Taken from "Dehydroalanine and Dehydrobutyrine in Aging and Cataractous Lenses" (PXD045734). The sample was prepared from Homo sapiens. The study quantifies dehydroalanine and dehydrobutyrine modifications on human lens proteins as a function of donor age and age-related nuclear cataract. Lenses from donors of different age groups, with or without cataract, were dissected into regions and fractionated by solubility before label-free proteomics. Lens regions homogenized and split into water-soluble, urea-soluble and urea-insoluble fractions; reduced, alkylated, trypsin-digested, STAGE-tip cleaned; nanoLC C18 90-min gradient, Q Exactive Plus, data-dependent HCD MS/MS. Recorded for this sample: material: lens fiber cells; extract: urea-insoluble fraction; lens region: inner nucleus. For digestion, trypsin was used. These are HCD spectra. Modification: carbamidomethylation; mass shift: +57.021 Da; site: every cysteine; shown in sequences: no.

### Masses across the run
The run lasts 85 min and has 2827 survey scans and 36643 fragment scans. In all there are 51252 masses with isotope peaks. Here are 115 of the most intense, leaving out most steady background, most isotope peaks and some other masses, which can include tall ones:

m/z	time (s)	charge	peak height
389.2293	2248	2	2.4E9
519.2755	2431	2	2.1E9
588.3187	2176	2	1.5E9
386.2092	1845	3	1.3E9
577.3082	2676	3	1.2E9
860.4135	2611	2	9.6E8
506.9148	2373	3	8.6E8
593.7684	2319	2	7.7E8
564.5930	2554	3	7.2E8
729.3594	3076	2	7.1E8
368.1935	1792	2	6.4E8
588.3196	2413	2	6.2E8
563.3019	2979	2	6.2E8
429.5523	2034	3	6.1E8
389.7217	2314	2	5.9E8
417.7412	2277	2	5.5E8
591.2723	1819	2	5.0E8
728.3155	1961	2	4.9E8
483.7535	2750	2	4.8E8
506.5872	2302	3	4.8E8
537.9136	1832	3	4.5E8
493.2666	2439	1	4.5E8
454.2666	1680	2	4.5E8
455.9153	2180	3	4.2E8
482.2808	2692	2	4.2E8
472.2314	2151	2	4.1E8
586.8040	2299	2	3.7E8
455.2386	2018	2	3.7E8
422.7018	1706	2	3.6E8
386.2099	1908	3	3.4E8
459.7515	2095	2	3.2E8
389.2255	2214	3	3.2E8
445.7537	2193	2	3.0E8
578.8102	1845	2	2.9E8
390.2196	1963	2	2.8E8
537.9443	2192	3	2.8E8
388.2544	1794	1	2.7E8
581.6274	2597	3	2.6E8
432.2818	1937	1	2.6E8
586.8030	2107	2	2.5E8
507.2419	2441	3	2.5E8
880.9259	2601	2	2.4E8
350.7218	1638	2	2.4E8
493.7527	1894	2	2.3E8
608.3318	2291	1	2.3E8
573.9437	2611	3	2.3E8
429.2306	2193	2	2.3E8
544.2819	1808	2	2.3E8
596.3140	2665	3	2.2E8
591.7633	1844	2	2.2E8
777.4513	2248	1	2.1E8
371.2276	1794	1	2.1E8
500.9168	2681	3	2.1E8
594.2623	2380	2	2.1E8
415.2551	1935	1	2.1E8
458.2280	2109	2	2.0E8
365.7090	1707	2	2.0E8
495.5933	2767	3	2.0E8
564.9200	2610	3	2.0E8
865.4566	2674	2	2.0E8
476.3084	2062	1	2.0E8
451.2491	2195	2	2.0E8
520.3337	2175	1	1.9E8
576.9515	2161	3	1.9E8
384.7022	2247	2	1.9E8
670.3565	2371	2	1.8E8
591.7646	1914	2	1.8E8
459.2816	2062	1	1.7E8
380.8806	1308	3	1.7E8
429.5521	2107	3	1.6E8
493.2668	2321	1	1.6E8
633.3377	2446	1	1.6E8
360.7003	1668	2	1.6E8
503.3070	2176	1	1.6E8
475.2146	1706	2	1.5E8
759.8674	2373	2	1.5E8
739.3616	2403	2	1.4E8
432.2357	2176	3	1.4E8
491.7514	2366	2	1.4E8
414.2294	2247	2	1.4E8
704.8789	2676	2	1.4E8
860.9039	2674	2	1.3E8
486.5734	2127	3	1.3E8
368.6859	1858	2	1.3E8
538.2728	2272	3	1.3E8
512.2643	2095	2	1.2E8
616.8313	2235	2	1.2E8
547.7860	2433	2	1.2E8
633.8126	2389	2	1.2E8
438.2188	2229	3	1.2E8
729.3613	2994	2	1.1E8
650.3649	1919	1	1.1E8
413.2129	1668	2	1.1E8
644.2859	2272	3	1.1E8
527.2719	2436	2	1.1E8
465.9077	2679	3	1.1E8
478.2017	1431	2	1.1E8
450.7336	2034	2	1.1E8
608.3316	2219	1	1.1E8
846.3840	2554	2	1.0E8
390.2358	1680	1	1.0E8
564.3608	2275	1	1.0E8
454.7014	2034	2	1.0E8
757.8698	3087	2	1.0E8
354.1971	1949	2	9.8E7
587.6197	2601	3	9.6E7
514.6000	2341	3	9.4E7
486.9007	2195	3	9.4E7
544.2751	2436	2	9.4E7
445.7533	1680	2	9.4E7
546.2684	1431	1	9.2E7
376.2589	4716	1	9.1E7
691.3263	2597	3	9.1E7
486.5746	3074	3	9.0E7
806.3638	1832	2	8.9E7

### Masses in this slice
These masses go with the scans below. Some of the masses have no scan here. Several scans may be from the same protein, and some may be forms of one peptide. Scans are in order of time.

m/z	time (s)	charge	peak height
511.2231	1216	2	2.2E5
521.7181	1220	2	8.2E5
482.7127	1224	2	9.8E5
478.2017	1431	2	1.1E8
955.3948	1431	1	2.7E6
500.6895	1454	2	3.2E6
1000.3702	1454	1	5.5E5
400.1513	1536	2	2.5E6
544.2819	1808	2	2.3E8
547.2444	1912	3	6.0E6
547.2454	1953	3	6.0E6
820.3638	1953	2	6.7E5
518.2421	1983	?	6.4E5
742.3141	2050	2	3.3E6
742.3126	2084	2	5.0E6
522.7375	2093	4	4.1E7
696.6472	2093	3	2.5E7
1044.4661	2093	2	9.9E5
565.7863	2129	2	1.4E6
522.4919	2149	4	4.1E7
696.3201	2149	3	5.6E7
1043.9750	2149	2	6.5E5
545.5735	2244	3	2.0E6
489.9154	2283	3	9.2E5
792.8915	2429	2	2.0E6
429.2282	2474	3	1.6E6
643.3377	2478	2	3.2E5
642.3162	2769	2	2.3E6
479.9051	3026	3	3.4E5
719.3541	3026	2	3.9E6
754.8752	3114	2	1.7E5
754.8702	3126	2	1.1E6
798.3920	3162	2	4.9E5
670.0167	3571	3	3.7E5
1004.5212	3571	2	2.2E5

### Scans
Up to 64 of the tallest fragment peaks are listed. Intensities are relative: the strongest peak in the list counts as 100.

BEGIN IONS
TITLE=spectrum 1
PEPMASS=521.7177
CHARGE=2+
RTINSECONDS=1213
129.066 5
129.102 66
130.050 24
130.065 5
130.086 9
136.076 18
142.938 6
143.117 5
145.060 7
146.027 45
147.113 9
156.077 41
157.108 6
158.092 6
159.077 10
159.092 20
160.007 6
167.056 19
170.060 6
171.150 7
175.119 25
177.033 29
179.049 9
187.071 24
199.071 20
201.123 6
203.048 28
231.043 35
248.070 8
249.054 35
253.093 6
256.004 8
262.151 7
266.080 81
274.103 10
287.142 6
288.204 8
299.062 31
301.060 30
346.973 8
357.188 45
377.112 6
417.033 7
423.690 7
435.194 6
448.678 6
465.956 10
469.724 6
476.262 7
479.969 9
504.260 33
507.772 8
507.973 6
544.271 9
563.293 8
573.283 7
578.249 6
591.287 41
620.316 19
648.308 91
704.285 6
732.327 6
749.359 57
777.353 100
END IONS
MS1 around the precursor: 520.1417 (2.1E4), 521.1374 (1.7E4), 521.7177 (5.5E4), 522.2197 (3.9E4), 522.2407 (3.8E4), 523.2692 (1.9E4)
Peak annotations:
266.080: y2 +CS
357.188: b3 +RAE
504.260: b4 +F
591.287: b5 +S
648.308: b6 +G
777.353: b7 +E
248.070: y2-H2O
377.112: y3-H2O
573.283: b5-H2O
287.142: b5-H2O 2+
476.262: a4
563.293: a5
620.316: a6
749.359: a7
274.103: internal-SGE
Ranked matches: {"RAEFSGECS": "99%"}

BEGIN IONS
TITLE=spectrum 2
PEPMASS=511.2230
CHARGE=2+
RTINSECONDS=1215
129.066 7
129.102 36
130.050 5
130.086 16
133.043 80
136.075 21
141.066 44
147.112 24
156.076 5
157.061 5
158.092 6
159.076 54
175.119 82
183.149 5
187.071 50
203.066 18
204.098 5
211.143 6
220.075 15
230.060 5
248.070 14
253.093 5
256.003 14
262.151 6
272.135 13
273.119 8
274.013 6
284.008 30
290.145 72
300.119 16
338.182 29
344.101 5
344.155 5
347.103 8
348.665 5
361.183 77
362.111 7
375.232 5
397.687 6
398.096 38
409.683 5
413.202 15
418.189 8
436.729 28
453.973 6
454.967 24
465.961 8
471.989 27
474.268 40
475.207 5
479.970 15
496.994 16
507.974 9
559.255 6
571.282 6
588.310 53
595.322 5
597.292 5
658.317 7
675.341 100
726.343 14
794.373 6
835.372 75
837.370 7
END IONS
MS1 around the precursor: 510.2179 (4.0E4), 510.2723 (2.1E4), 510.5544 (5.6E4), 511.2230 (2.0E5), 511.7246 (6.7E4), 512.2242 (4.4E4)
Peak annotations:
175.119: y1 +R
290.145: y2 +D
361.183: y3 +A
474.268: y4 +L
588.310: y5 +N
675.341: y6 +S
835.372: y7 +C
418.189: y7 2+
187.071: b2 +GE
347.103: b3 +C
158.092: y1-NH3
272.135: y2-H2O
273.119: y2-NH3
344.155: y3-NH3
571.282: y5-NH3
658.317: y6-NH3
159.076: a2
220.075: internal-CS-CO
230.060: internal-CS-H2O
248.070: internal-CS
344.101: internal-CSN-H2O
362.111: internal-CSN
133.043: imm C(cam)
Ranked matches: {"GECSNLADR": "99%"}

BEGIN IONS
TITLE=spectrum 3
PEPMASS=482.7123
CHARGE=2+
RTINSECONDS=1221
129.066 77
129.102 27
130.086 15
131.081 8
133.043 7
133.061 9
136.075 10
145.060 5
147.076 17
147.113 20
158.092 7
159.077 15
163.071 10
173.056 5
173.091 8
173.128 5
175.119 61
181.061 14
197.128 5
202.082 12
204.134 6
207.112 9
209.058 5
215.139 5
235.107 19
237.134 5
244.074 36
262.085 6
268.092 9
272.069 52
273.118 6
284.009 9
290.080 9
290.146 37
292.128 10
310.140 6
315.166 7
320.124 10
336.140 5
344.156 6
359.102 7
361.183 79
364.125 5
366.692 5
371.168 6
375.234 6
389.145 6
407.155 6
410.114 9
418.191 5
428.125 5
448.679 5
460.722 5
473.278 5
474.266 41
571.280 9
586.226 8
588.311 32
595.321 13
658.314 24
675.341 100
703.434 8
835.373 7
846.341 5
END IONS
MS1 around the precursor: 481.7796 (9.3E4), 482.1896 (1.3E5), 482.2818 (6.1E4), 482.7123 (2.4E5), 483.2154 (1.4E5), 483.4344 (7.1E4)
Relative to scan 2, the neutral mass is about 57.02 Da lighter. Recurring here: scan 2's y1, y2, y3, y4, y5, y6, y7 and y7 2+. Moved by the same mass: that scan's b3 to 290.080 (b2 here).
Peak annotations:
175.119: y1 +R
290.146: y2 +D
361.183: y3 +A
474.266: y4 +L
588.311: y5 +N
675.341: y6 +S
835.373: y7 +C
418.191: y7 2+
290.080: b2 +EC
158.092: y1-NH3
273.118: y2-NH3
344.156: y3-NH3
571.280: y5-NH3
658.314: y6-NH3
272.069: b2-H2O
359.102: b3-H2O
586.226: b5-H2O
262.085: a2
202.082: internal-SN
315.166: internal-SNL
133.043: imm C(cam)
Ranked matches: {"ECSNLADR": "99%"}

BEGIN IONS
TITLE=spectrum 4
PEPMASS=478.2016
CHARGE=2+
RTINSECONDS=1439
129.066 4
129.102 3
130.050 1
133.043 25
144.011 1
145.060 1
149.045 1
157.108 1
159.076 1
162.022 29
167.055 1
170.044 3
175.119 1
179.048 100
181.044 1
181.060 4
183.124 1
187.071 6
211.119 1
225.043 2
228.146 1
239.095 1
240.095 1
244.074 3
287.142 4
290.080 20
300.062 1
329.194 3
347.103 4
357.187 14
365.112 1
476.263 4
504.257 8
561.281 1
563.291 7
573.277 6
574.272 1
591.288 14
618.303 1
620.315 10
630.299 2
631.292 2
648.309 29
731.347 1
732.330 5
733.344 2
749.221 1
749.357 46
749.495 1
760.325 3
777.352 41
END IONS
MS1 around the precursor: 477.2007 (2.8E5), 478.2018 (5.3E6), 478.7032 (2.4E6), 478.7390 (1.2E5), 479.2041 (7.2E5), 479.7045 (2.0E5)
Compared with scan 1, the neutral mass is about 87.03 Da lighter. The peaks in common include scan 1's b3, b4, b5, b6 and b7. Shifted by that mass: scan 1's y2 to 179.048 (y1 here).
Peak annotations:
179.048: y1 +C
365.112: y3 +GE
228.146: b2 +RA
357.187: b3 +E
504.257: b4 +F
591.288: b5 +S
648.309: b6 +G
777.352: b7 +E
290.080: y2-H2O
347.103: y3-H2O
211.119: b2-NH3
573.277: b5-H2O
287.142: b5-H2O 2+
630.299: b6-H2O
760.325: b7-NH3
329.194: a3
476.263: a4
563.291: a5
620.315: a6
749.357: a7
145.060: internal-SG
159.076: internal-GE-CO
187.071: internal-GE
133.043: imm C(cam)
Ranked matches: {"RAEFSGEC": "99%"}

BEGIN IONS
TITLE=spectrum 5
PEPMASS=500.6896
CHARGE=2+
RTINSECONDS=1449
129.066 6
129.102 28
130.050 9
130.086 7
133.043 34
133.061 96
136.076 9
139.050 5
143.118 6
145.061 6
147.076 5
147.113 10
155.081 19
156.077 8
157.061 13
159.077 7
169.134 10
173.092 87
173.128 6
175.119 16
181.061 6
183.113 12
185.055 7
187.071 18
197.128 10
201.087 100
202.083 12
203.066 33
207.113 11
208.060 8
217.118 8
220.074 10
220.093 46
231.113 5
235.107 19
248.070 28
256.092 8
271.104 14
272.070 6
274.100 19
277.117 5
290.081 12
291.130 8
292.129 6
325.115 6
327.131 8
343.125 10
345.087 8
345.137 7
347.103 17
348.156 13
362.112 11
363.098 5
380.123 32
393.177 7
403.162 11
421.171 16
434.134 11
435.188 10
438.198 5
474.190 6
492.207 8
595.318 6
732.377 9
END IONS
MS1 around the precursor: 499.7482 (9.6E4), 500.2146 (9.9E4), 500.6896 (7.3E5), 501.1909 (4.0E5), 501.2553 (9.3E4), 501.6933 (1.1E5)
Peak annotations:
133.061: y1 +N
220.093: y2 +S
380.123: y3 +C
201.087: b2 +AE
348.156: b3 +F
435.188: b4 +S
492.207: b5 +G
202.083: y2-H2O
203.066: y2-NH3
362.112: y3-H2O
363.098: y3-NH3
173.092: a2
145.061: internal-SG
159.077: internal-GE-CO
187.071: internal-GE
207.113: internal-FS-CO
220.074: internal-CS-CO
235.107: internal-FS
248.070: internal-CS
272.070: internal-EC-H2O
277.117: internal-EF
290.081: internal-EC
292.129: internal-FSG
347.103: internal-GEC
421.171: internal-EFSG
434.134: internal-SGEC
133.043: imm C(cam)
Ranked matches: {"AEFSGECSN": "99%"}

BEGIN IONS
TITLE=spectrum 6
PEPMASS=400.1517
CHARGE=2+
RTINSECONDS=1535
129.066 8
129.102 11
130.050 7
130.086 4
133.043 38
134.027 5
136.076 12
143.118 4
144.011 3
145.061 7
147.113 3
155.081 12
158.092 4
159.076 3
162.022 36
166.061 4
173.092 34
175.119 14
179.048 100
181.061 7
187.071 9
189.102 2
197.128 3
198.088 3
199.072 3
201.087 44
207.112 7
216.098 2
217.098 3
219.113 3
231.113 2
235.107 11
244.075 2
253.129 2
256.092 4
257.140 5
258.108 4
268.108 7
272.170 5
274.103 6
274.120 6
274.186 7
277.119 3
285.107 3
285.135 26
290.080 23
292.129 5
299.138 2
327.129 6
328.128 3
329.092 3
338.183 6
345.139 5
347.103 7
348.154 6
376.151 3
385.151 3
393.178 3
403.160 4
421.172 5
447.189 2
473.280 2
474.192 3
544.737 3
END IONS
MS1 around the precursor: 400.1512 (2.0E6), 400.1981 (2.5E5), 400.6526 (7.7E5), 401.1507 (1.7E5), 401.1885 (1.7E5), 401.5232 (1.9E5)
Compared with scan 4, the neutral mass is about 156.10 Da lighter. Recurring here: scan 4's y1. Moved by the same mass: scan 4's b3 to 201.087 (b2 here), b4 to 348.154 (b3 here).
Peak annotations:
179.048: y1 +C
201.087: b2 +AE
348.154: b3 +F
290.080: y2-H2O
347.103: y3-H2O
474.192: b5-H2O
173.092: a2
256.092: internal-SGE-H2O
274.103: internal-SGE
274.120: internal-FSG-H2O
292.129: internal-FSG
421.172: internal-EFSG
133.043: imm C(cam)
Ranked matches: {"AEFSGEC": "55%"}

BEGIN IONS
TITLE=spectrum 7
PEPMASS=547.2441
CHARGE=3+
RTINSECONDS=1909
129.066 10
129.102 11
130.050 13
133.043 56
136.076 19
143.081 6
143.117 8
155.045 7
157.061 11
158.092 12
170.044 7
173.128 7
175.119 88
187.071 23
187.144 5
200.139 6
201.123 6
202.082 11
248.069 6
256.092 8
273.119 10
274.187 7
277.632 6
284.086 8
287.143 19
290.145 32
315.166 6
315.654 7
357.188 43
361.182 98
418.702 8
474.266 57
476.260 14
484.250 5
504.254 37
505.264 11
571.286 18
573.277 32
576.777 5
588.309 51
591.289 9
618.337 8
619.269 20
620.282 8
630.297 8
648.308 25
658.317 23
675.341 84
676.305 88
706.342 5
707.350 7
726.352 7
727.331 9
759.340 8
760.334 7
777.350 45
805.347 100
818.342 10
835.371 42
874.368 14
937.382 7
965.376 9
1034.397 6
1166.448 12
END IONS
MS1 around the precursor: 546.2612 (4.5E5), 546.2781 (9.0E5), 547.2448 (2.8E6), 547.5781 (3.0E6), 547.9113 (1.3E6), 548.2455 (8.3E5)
Peak annotations: -
Ranked matches: no reliable match

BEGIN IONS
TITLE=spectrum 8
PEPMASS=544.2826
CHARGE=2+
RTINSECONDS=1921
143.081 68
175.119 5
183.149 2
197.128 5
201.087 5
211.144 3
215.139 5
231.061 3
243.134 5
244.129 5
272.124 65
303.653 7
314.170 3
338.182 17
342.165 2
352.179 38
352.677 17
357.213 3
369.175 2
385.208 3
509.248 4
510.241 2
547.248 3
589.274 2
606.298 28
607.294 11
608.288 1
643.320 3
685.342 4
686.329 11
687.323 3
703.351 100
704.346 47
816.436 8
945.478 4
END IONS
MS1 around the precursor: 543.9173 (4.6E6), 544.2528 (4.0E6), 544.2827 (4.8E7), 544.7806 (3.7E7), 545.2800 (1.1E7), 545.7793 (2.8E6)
Peak annotations:
175.119: y1 +R
338.182: y2 +Y
509.248: y4 +GN
606.298: y5 +P
303.653: y5 2+
703.351: y6 +P
352.179: y6 2+
816.436: y7 +L
945.478: y8 +E
143.081: b2 +AA
272.124: b3 +E
385.208: b4 +L
589.274: y5-NH3
686.329: y6-NH3
244.129: a3
357.213: a4
183.149: internal-LP-CO
201.087: internal-AE
211.144: internal-LP
215.139: internal-EL-CO
243.134: internal-EL
314.170: internal-AEL
Ranked matches: {"AAELPPGNYR": "99%"}

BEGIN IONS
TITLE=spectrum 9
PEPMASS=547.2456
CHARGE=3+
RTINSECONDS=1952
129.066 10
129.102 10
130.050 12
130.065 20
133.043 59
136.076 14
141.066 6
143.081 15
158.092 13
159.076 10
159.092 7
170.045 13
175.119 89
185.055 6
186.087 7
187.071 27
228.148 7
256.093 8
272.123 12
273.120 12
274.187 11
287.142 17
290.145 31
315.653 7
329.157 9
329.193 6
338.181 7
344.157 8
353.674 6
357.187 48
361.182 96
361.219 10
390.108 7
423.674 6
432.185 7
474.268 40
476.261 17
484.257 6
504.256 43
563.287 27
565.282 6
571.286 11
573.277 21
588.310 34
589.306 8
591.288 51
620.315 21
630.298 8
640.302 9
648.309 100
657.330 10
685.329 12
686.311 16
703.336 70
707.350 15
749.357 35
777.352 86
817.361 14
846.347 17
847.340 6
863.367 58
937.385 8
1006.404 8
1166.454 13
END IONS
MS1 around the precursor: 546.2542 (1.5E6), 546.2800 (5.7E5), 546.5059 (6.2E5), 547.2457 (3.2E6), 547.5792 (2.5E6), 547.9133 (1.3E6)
Compared with scan 1, the neutral mass is about 597.29 Da heavier. The peaks in common include that scan's b3, b4, b5, b6 and b7. Moved by the same mass: scan 1's y2 to 863.367 (y7 here).
Peak annotations:
175.119: y1 +R
290.145: y2 +D
361.182: y3 +A
474.268: y4 +L
588.310: y5 +N
703.336: y6 +S[Formyl]
863.367: y7 +C
432.185: y7 2+
228.148: b2 +RA
357.187: b3 +E
504.256: b4 +F
591.288: b5 +S
648.309: b6 +G
777.352: b7 +E
937.385: b8 +C
1166.454: b10 +S[Formyl]N
158.092: y1-NH3
273.120: y2-NH3
344.157: y3-NH3
571.286: y5-NH3
685.329: y6-H2O
686.311: y6-NH3
846.347: y7-NH3
423.674: y7-NH3 2+
573.277: b5-H2O
287.142: b5-H2O 2+
630.298: b6-H2O
315.653: b6-H2O 2+
329.193: a3
476.261: a4
620.315: a6
749.357: a7
159.076: internal-GE-CO
187.071: internal-GE
390.108: internal-CS[Formyl]N
133.043: imm C(cam)
Ranked matches: {"RAEFSGECS[Formyl]NLADR": "90%"}

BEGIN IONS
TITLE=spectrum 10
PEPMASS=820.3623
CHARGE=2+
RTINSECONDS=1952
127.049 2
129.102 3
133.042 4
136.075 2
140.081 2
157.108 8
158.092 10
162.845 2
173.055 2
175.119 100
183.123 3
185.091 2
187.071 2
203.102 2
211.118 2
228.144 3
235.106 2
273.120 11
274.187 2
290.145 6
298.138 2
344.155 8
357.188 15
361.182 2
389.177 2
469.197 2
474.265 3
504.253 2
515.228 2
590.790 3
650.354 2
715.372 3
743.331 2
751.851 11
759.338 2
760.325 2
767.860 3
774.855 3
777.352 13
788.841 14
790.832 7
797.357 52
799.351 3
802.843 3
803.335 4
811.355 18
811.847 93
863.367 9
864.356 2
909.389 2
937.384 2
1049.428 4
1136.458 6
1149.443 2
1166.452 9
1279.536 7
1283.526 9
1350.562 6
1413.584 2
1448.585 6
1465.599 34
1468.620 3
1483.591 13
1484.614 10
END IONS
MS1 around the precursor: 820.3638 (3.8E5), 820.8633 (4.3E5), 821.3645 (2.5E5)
The same neutral mass as scan 9, at another charge and at about the same time. Shared peaks include scan 9's b7, b8, b10, y1, y2, y3, y4 and y7.
Peak annotations:
175.119: y1 +R
290.145: y2 +D
361.182: y3 +A
474.265: y4 +L
863.367: y7 +CS[Formyl]N
1049.428: y9 +GE
1136.458: y10 +S
1283.526: y11 +F
1483.591: y13 +AE
228.144: b2 +RA
357.188: b3 +E
504.253: b4 +F
777.352: b7 +SGE
389.177: b7 2+
937.384: b8 +C
469.197: b8 2+
1166.452: b10 +S[Formyl]N
1279.536: b11 +L
1350.562: b12 +A
1465.599: b13 +D
157.108: y1-H2O
158.092: y1-NH3
273.120: y2-NH3
344.155: y3-NH3
211.118: b2-NH3
759.338: b7-H2O
760.325: b7-NH3
1448.585: b13-NH3
909.389: a8
811.355: precursor-H2O 2+
811.847: precursor-NH3 2+
187.071: internal-GE
235.106: internal-FS
133.042: imm C(cam)
Ranked matches: {"RAEFSGECS[Formyl]NLADR": "90%"}

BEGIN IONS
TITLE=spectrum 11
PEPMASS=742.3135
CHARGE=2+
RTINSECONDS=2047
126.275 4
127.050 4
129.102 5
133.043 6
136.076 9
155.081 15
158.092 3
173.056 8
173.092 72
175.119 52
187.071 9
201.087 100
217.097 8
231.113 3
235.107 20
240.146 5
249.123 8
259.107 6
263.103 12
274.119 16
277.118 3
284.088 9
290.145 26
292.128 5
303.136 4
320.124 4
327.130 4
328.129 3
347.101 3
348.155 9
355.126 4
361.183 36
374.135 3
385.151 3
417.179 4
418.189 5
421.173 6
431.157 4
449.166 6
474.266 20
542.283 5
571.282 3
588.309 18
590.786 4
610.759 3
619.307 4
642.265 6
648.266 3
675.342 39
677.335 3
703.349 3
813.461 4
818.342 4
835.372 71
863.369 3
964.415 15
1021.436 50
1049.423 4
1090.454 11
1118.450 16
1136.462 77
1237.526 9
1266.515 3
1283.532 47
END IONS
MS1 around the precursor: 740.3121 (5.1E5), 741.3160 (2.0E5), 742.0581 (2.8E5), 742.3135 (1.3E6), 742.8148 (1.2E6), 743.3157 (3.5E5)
Compared with scan 10, the neutral mass is about 156.10 Da lighter. The peaks in common include that scan's y1, y2, y3, y4, y10 and y11. Moved by the same mass: scan 10's b3 to 201.087 (b2 here), b4 to 348.155 (b3 here).
Peak annotations:
175.119: y1 +R
290.145: y2 +D
361.183: y3 +A
474.266: y4 +L
588.309: y5 +N
675.342: y6 +S
835.372: y7 +C
418.189: y7 2+
964.415: y8 +E
1021.436: y9 +G
1136.462: y10 +S[Formyl]
1283.532: y11 +F
642.265: y11 2+
201.087: b2 +AE
348.155: b3 +F
158.092: y1-NH3
571.282: y5-NH3
818.342: y7-NH3
1118.450: y10-H2O
1266.515: y11-NH3
173.092: a2
173.056: internal-S[Formyl]G
187.071: internal-GE
235.107: internal-FS[Formyl]-CO
249.123: internal-EF-CO
259.107: internal-EF-H2O
263.103: internal-FS[Formyl]
277.118: internal-EF
320.124: internal-FS[Formyl]G
347.101: internal-GEC
449.166: internal-EFS[Formyl]G
133.043: imm C(cam)
Ranked matches: {"AEFS[Formyl]GECSNLADR": "90%"}

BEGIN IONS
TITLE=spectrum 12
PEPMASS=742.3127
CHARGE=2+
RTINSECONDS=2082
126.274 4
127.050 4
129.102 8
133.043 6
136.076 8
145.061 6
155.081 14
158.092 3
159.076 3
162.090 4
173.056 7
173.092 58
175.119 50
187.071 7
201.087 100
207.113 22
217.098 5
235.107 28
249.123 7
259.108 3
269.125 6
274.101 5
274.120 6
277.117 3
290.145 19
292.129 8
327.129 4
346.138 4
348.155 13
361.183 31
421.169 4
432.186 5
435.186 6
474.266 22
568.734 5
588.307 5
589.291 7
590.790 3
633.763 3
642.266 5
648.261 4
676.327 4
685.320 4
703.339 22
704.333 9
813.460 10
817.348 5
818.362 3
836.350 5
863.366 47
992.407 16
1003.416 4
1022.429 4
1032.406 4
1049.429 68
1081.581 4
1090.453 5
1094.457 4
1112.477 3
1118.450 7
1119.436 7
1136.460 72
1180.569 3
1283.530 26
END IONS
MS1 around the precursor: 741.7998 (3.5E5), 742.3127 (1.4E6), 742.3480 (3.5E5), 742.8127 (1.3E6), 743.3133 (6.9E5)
The same precursor as scan 11. A modification may sit on another residue here, which would move the fragments between the two sites. The peaks in common include scan 11's y1, y2, y3, y4, y5, y10, y11 and y11 2+.
Peak annotations:
175.119: y1 +R
290.145: y2 +D
361.183: y3 +A
474.266: y4 +L
588.307: y5 +N
703.339: y6 +S[Formyl]
863.366: y7 +C
432.186: y7 2+
992.407: y8 +E
1049.429: y9 +G
1136.460: y10 +S
568.734: y10 2+
1283.530: y11 +F
642.266: y11 2+
201.087: b2 +AE
348.155: b3 +F
435.186: b4 +S
158.092: y1-NH3
685.320: y6-H2O
1032.406: y9-NH3
1118.450: y10-H2O
1119.436: y10-NH3
173.092: a2
127.050: internal-SG-H2O
145.061: internal-SG
159.076: internal-GE-CO
187.071: internal-GE
207.113: internal-FS-CO
217.098: internal-FS-H2O
235.107: internal-FS
249.123: internal-EF-CO
259.108: internal-EF-H2O
274.101: internal-SGE
274.120: internal-FSG-H2O
277.117: internal-EF
292.129: internal-FSG
421.169: internal-EFSG
133.043: imm C(cam)
Ranked matches: {"AEFSGECS[Formyl]NLADR": "90%"}

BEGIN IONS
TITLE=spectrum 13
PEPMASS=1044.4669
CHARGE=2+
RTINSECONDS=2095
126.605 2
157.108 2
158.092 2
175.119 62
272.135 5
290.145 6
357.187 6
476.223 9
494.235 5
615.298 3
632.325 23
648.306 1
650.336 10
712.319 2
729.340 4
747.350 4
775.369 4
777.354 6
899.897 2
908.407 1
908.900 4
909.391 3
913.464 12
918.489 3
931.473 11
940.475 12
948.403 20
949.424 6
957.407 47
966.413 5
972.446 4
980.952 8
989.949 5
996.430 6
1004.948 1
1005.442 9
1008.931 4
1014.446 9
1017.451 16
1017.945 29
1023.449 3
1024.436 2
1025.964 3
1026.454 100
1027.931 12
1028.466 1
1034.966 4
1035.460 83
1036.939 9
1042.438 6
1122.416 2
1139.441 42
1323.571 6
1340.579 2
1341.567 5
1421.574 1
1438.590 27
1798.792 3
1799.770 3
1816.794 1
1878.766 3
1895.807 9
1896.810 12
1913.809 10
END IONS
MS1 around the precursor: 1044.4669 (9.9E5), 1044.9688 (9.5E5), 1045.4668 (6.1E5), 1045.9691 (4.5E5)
Compared with scan 1, this peptide measures about 1045.50 Da heavier. Shared peaks include that scan's b3, b6 and b7.
Peak annotations:
175.119: y1 +R
290.145: y2 +D
494.235: y4 +GF
650.336: y5 +R
966.413: y17 2+
357.187: b3 +RAE
648.306: b6 +FSG
777.354: b7 +E
1139.441: b10 +CSN[Deamidated]
1323.571: b12 +LA
1438.590: b13 +D
1798.792: b16 +RGF
899.897: b16 2+
1913.809: b17 +D
957.407: b17 2+
157.108: y1-H2O
158.092: y1-NH3
272.135: y2-H2O
476.223: y4-H2O
632.325: y5-H2O
747.350: y6-H2O
931.473: y8-H2O
1122.416: b10-NH3
1421.574: b13-NH3
1895.807: b17-H2O
948.403: b17-H2O 2+
1035.460: precursor-H2O 2+
1896.810: b17-H2O isotope
Ranked matches: {"RAEFSGECSN[Deamidated]LADRGFDR": "99%"}

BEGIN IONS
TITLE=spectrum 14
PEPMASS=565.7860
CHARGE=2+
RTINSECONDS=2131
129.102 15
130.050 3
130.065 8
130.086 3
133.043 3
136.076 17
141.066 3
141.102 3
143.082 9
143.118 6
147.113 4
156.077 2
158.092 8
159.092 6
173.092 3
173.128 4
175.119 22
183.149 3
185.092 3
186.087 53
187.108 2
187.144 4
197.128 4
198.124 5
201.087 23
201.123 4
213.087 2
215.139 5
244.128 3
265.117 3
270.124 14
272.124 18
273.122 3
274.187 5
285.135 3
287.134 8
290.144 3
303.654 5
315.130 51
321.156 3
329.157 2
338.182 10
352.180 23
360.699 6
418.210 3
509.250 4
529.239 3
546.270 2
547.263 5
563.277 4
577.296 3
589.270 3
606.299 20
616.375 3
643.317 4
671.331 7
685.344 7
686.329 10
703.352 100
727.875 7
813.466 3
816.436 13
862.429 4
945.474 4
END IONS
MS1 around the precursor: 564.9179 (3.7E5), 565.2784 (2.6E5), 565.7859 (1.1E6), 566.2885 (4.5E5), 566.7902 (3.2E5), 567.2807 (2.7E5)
Against scan 8, this peptide measures about 43.01 Da heavier. Recurring here: that scan's y2, y4, y5, y5 2+, y6, y6 2+, y7 and y8. Moved by the same mass: that scan's b2 to 186.087, b3 to 315.130.
Peak annotations:
175.119: y1 +R
338.182: y2 +Y
509.250: y4 +GN
606.299: y5 +P
303.654: y5 2+
703.352: y6 +P
352.180: y6 2+
816.436: y7 +L
945.474: y8 +E
186.087: b2 +[Carbamyl]-AA
315.130: b3 +E
321.156: y2-NH3
589.270: y5-NH3
686.329: y6-NH3
158.092: a2
287.134: a3
173.092: internal-AE-CO
201.087: internal-AE
529.239: internal-PPGNY
136.076: imm Y
Ranked matches: {"[Carbamyl]-AAELPPGNYR": "90%"}

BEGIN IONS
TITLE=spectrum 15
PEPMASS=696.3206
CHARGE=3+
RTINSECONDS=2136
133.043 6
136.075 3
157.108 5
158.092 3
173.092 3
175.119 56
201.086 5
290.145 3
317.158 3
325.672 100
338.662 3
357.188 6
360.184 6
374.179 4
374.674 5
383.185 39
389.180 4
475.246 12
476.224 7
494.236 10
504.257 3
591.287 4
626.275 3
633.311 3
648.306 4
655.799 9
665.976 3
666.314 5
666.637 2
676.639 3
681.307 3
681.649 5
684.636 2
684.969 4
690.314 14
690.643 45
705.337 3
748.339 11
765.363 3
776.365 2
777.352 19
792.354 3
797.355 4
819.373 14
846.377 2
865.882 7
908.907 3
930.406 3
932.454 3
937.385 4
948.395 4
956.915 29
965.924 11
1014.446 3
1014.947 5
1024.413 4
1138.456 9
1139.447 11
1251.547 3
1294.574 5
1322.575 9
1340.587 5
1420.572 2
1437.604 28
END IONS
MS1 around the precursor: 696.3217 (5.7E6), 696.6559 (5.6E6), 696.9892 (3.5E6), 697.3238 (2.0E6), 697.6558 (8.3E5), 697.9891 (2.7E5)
Relative to scan 13, the neutral mass is about 0.98 Da lighter. Shared peaks include scan 13's b3, b6, b7, y1, y2 and y4. Shifted by that mass, divided by the ion's charge: that scan's b10 to 1138.456, b12 to 1322.575, b13 to 1437.604, b17 2+ to 956.915, y17 2+ to 965.924.
Peak annotations:
175.119: y1 +R
290.145: y2 +D
494.236: y4 +GF
325.672: y5 2+ +R
765.363: y6 +D
383.185: y6 2+
475.246: y8 2+ +LA
655.799: y11 2+ +CSN
792.354: y14 2+ +SGE
865.882: y15 2+ +F
930.406: y16 2+ +E
965.924: y17 2+ +A
357.188: b3 +RAE
504.257: b4 +F
591.287: b5 +S
648.306: b6 +G
777.352: b7 +E
389.180: b7 2+
937.385: b8 +C
1024.413: b9 +S
1138.456: b10 +N
1251.547: b11 +L
626.275: b11 2+
1322.575: b12 +A
1437.604: b13 +D
797.355: b14 2+ +R
956.915: b17 2+ +GFD
157.108: y1-H2O
158.092: y1-NH3
476.224: y4-H2O
633.311: y5-NH3
317.158: y5-NH3 2+
748.339: y6-NH3
374.179: y6-H2O 2+
374.674: y6-NH3 2+
819.373: y7-NH3
932.454: y8-NH3
1420.572: b13-NH3
948.395: b17-NH3 2+
690.314: precursor-H2O 3+
690.643: precursor-NH3 3+
173.092: internal-AE-CO
201.086: internal-AE
133.043: imm C(cam)
Ranked matches: {"RAEFSGECSNLADRGFDR": "99%"}

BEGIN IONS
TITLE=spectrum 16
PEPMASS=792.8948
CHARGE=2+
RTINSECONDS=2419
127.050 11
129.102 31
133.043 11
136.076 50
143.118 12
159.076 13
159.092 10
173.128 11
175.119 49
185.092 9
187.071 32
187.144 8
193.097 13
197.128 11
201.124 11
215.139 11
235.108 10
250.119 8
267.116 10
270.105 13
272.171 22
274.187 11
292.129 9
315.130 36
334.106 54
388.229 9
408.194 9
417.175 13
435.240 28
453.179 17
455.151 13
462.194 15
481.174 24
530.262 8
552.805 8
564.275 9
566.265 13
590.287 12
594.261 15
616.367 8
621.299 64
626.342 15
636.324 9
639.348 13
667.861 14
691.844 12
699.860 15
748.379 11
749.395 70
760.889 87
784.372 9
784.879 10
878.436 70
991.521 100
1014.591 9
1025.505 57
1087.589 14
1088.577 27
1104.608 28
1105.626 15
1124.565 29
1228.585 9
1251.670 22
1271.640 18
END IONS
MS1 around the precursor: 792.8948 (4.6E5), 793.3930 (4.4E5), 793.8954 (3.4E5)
Peak annotations:
175.119: y1 +R
272.171: y2 +P
435.240: y3 +Y
564.275: y4 +E
621.299: y5 +G
749.395: y6 +K
878.436: y7 +E
991.521: y8 +L
1104.608: y9 +I
552.805: y9 2+
1251.670: y10 +F
626.342: y10 2+
699.860: y11 2+ +M[Oxidation]
187.071: b2 +GE
334.106: b3 +M[Oxidation]
481.174: b4 +F
594.261: b5 +I
1087.589: y9-NH3
667.861: y11-CH4SO 2+
417.175: b4-CH4SO
530.262: b5-CH4SO
159.076: a2
453.179: a4
566.265: a5
760.889: precursor-CH4SO 2+
784.372: precursor-NH3 2+
408.194: internal-M[Oxidation]FI
136.076: imm Y
784.879: precursor-NH3 2+ isotope
Ranked matches: {"GEM[Oxidation]FILEKGEYPR": "99%"}

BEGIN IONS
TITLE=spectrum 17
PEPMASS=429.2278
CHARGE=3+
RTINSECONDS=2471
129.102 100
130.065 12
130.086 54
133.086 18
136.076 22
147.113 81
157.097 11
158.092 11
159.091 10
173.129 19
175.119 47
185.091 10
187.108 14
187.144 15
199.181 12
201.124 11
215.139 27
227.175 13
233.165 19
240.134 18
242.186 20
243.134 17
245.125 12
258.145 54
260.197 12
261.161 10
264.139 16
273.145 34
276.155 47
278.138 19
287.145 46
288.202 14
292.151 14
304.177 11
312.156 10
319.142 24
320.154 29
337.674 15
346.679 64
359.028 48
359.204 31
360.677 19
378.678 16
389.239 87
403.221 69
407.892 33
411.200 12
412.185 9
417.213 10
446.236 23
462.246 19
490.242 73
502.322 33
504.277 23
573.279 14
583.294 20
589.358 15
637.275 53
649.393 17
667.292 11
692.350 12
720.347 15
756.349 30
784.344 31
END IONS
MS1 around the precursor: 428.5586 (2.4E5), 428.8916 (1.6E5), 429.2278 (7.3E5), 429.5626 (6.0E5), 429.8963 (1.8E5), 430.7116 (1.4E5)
Peak annotations:
147.113: y1 +K
276.155: y2 +E
389.239: y3 +L
502.322: y4 +I
649.393: y5 +F
304.177: b2 +FR
490.242: b4 +GE
637.275: b5 +M[Oxidation]
319.142: b5 2+
784.344: b6 +F
129.102: y1-H2O
130.086: y1-NH3
258.145: y2-H2O
573.279: b5-CH4SO
720.347: b6-CH4SO
462.246: a4
756.349: a6
407.892: precursor-CH4SO 3+
Ranked matches: {"FRGEM[Oxidation]FILEK": "99%"}

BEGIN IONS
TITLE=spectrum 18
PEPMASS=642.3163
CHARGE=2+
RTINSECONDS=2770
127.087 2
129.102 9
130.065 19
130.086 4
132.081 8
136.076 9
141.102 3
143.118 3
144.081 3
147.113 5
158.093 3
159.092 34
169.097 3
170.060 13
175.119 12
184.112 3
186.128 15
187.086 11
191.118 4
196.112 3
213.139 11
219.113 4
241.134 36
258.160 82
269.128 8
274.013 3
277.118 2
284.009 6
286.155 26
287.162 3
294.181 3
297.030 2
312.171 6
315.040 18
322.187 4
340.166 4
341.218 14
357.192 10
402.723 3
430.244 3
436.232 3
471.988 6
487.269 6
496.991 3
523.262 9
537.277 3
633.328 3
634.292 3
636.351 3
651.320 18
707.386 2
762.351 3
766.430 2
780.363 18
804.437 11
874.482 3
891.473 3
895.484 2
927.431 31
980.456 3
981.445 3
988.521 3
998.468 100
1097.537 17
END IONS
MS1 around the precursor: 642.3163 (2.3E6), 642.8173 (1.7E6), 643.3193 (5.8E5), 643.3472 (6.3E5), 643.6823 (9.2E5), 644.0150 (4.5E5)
Peak annotations:
175.119: y1 +R
322.187: y2 +F
436.232: y3 +N
523.262: y4 +S
651.320: y5 +Q
780.363: y6 +E
927.431: y7 +F
998.468: y8 +A
1097.537: y9 +V
286.155: b2 +WV
357.192: b3 +A
158.093: y1-NH3
634.292: y5-NH3
762.351: y6-H2O
980.456: y8-H2O
981.445: y8-NH3
258.160: a2
191.118: internal-AF-CO
219.113: internal-AF
277.118: internal-FE
159.092: imm W
Ranked matches: {"WVAFEQSNFR": "99%"}

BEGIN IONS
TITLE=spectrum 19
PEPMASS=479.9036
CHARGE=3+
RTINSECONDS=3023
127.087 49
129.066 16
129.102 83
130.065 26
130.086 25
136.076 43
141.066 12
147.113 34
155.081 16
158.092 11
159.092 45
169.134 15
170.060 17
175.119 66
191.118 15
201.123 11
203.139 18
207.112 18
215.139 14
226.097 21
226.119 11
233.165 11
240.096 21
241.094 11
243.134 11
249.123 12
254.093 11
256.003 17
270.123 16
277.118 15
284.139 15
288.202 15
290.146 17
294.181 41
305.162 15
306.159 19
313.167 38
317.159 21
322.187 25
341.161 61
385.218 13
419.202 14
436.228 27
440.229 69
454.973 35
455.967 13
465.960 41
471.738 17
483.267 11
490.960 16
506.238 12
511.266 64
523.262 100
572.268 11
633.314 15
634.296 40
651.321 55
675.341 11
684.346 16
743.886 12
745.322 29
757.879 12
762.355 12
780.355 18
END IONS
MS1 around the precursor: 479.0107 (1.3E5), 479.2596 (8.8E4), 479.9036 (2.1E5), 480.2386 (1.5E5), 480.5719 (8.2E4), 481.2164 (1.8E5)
Compared with scan 18, this peptide measures about 154.07 Da heavier. Recurring here: scan 18's y1, y2, y3, y4 and y5. Shifted by that mass: scan 18's b2 to 440.229 (b4 here), b3 to 511.266 (b5 here).
Peak annotations:
175.119: y1 +R
322.187: y2 +F
436.228: y3 +N
523.262: y4 +S
651.321: y5 +Q
155.081: b2 +GP
341.161: b3 +W
440.229: b4 +V
511.266: b5 +A
158.092: y1-NH3
305.162: y2-NH3
419.202: y3-NH3
506.238: y4-NH3
633.314: y5-H2O
634.296: y5-NH3
317.159: y5-H2O 2+
762.355: y6-H2O
127.087: a2
313.167: a3
249.123: internal-FE-CO
277.118: internal-FE
284.139: internal-PW
159.092: imm W
Ranked matches: {"GPWVAFEQSNFR": "99%"}

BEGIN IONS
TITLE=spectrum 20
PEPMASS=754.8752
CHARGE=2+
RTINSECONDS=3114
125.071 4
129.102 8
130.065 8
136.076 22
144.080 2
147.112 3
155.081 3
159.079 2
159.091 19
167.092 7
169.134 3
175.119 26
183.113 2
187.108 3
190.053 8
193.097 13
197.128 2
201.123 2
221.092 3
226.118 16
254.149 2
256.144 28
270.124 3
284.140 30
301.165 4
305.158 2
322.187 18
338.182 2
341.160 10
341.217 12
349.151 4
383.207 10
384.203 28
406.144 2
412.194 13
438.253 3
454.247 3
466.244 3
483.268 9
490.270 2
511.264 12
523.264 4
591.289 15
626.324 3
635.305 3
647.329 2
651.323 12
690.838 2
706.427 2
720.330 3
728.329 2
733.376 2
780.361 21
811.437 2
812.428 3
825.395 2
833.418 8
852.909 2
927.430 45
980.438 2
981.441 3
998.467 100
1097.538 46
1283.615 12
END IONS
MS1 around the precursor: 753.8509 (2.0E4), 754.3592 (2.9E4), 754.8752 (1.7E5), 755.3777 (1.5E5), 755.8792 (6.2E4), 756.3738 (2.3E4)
Against scan 19, this peptide measures about 71.05 Da heavier. Recurring here: scan 19's y1, y2, y4 and y5. Moved by the same mass: that scan's b4 to 511.264 (b5 here).
Peak annotations:
175.119: y1 +R
322.187: y2 +F
523.264: y4 +SN
651.323: y5 +Q
780.361: y6 +E
927.430: y7 +F
998.467: y8 +A
1097.538: y9 +V
1283.615: y10 +W
690.838: y11 2+ +P
226.118: b3 +AGP
412.194: b4 +W
511.264: b5 +V
305.158: y2-NH3
981.441: y8-NH3
384.203: a4
483.268: a5
155.081: internal-GP
256.144: internal-PW-CO
284.140: internal-PW
341.160: internal-GPW
349.151: internal-SNF
383.207: internal-PWV
454.247: internal-PWVA
159.091: imm W
Ranked matches: {"AGPWVAFEQSNFR": "99%"}

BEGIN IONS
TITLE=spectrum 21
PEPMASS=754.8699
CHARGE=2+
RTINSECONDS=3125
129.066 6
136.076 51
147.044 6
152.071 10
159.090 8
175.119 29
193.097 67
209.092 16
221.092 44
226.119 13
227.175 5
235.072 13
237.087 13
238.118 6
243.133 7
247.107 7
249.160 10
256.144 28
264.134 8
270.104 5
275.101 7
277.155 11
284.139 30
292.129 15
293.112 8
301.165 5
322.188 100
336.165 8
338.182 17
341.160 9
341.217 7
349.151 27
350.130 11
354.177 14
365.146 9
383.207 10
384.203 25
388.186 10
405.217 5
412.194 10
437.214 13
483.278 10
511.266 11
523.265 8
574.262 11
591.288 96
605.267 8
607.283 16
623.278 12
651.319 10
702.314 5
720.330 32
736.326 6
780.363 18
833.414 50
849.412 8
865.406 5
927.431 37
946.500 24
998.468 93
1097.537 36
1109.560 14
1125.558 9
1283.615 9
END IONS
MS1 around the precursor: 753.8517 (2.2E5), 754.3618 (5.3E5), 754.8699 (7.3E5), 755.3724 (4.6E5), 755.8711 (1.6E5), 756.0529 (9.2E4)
Same precursor as scan 20 and at about the same time. The peaks in common include that scan's y2, y4, y5, y6, y7, y8, y9 and y10.
Peak annotations:
175.119: y1 +R
322.188: y2 +F
523.265: y4 +SN
651.319: y5 +Q
780.363: y6 +E
927.431: y7 +F
998.468: y8 +A
1097.537: y9 +V
1283.615: y10 +W
129.066: b2 +AG
226.119: b3 +P
412.194: b4 +W
511.266: b5 +V
384.203: a4
341.160: internal-GPW
349.151: internal-SNF
383.207: internal-PWV
159.090: imm W
Ranked matches: {"AGPWVAFEQSNFR": "99%"}

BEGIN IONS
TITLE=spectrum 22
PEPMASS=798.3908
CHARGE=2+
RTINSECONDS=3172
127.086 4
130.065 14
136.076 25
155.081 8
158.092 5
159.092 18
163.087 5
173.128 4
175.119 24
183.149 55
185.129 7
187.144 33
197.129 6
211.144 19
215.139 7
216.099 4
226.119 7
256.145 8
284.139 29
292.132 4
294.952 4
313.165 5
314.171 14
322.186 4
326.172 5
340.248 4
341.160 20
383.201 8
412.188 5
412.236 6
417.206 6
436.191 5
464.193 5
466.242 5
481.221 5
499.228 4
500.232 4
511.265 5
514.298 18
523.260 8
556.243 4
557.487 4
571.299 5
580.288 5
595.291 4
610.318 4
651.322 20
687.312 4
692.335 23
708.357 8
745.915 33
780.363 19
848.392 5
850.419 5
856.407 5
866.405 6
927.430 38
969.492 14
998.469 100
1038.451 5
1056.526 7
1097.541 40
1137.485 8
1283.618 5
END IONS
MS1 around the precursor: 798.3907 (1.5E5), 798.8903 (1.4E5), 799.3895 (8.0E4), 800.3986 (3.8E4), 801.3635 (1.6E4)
Relative to scan 20, the neutral mass is about 87.03 Da heavier. Shared peaks include scan 20's y2, y4, y5, y6, y7, y8, y9 and y10. Shifted by that mass: scan 20's b4 to 499.228 (b5 here).
Peak annotations:
175.119: y1 +R
322.186: y2 +F
523.260: y4 +SN
651.322: y5 +Q
780.363: y6 +E
927.430: y7 +F
998.469: y8 +A
1097.541: y9 +V
1283.618: y10 +W
216.099: b3 +SAG
499.228: b5 +PW
158.092: y1-NH3
481.221: b5-H2O
580.288: b6-H2O
226.119: internal-AGP
341.160: internal-GPW
159.092: imm W
Ranked matches: {"SAGPWVAFEQSNFR": "99%"}

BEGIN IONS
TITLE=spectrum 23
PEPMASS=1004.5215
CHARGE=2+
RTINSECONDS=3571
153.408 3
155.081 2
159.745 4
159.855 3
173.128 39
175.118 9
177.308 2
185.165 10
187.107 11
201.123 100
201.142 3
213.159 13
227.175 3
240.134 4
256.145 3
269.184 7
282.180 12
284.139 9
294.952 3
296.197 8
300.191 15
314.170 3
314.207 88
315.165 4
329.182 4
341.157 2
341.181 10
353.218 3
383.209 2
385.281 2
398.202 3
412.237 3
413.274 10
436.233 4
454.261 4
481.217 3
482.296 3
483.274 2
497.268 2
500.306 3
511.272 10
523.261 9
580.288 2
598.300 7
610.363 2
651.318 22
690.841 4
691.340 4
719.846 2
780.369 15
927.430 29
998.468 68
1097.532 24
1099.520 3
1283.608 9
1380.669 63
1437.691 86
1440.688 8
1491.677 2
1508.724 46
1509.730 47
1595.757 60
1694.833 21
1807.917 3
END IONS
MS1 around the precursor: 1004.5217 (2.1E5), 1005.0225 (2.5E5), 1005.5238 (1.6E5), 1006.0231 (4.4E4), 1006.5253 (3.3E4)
Compared with scan 22, this peptide measures about 412.26 Da heavier. Recurring here: that scan's y1, y4, y5, y6, y7, y8, y9 and y10.
Peak annotations:
175.118: y1 +R
436.233: y3 +NF
523.261: y4 +S
651.318: y5 +Q
780.369: y6 +E
927.430: y7 +F
998.468: y8 +A
1097.532: y9 +V
1283.608: y10 +W
1380.669: y11 +P
690.841: y11 2+
1437.691: y12 +G
1508.724: y13 +A
1595.757: y14 +S
1694.833: y15 +V
1807.917: y16 +I
201.123: b2 +SI
314.207: b3 +I
413.274: b4 +V
500.306: b5 +S
296.197: b3-H2O
482.296: b5-H2O
610.363: b7-H2O
173.128: a2
385.281: a4
155.081: internal-GP
185.165: internal-IV-CO
187.107: internal-VS
213.159: internal-IV
227.175: internal-II
256.145: internal-PW-CO
282.180: internal-IVS-H2O
284.139: internal-PW
300.191: internal-IVS
315.165: internal-VSAG
383.209: internal-PWV
691.340: y11 2+ isotope
1509.730: y13 isotope
Ranked matches: {"SIIVSAGPWVAFEQSNFR": "99%"}

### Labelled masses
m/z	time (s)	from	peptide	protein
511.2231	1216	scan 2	GECSNLADR	CRYBB1
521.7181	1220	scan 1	RAEFSGECS	CRYBB1
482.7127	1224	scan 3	ECSNLADR	CRYBB1
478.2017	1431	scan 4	RAEFSGEC	CRYBB1
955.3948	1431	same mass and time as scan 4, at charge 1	RAEFSGEC	CRYBB1
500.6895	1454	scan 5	AEFSGECSN	CRYBB1
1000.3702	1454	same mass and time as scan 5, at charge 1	AEFSGECSN	CRYBB1
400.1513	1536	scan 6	AEFSGEC (uncertain)	CRYBB1, if the peptide is right
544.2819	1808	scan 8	AAELPPGNYR	CRYBB1
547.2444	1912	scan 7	unknown	-
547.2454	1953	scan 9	RAEFSGECS[Formyl]NLADR	CRYBB1
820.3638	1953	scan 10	RAEFSGECS[Formyl]NLADR	CRYBB1
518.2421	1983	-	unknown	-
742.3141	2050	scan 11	AEFS[Formyl]GECSNLADR	CRYBB1
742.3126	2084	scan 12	AEFSGECS[Formyl]NLADR	CRYBB1
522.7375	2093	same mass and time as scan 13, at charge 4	RAEFSGECSN[Deamidated]LADRGFDR	CRYBB1
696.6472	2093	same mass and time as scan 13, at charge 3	RAEFSGECSN[Deamidated]LADRGFDR	CRYBB1
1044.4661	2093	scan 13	RAEFSGECSN[Deamidated]LADRGFDR	CRYBB1
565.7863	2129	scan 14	[Carbamyl]-AAELPPGNYR	CRYBB1
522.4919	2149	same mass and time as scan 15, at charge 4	RAEFSGECSNLADRGFDR	CRYBB1
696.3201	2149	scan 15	RAEFSGECSNLADRGFDR	CRYBB1
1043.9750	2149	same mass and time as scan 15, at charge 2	RAEFSGECSNLADRGFDR	CRYBB1
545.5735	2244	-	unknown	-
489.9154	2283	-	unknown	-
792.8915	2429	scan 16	GEM[Oxidation]FILEKGEYPR	CRYBB1
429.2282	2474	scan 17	FRGEM[Oxidation]FILEK	CRYBB1
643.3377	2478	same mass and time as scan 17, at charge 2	FRGEM[Oxidation]FILEK	CRYBB1
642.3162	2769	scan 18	WVAFEQSNFR	CRYBB1
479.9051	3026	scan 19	GPWVAFEQSNFR	CRYBB1
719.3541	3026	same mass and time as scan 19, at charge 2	GPWVAFEQSNFR	CRYBB1
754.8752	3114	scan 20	AGPWVAFEQSNFR	CRYBB1
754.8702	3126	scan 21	AGPWVAFEQSNFR	CRYBB1
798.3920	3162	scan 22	SAGPWVAFEQSNFR	CRYBB1
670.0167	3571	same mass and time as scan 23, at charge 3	SIIVSAGPWVAFEQSNFR	CRYBB1
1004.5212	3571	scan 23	SIIVSAGPWVAFEQSNFR	CRYBB1

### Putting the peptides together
- Scans 1, 2, 3, 4, 5, 8, 9, 10, 11, 12, 13, 14, 15, 16, 17, 18, 19, 20, 21, 22 and 23: 16 peptides of Beta-crystallin B1 (CRYBB1, P53674). These scans cover residues 51-60, 73-90 and 93-123 of its 252 residues. Scan 6 may belong here too.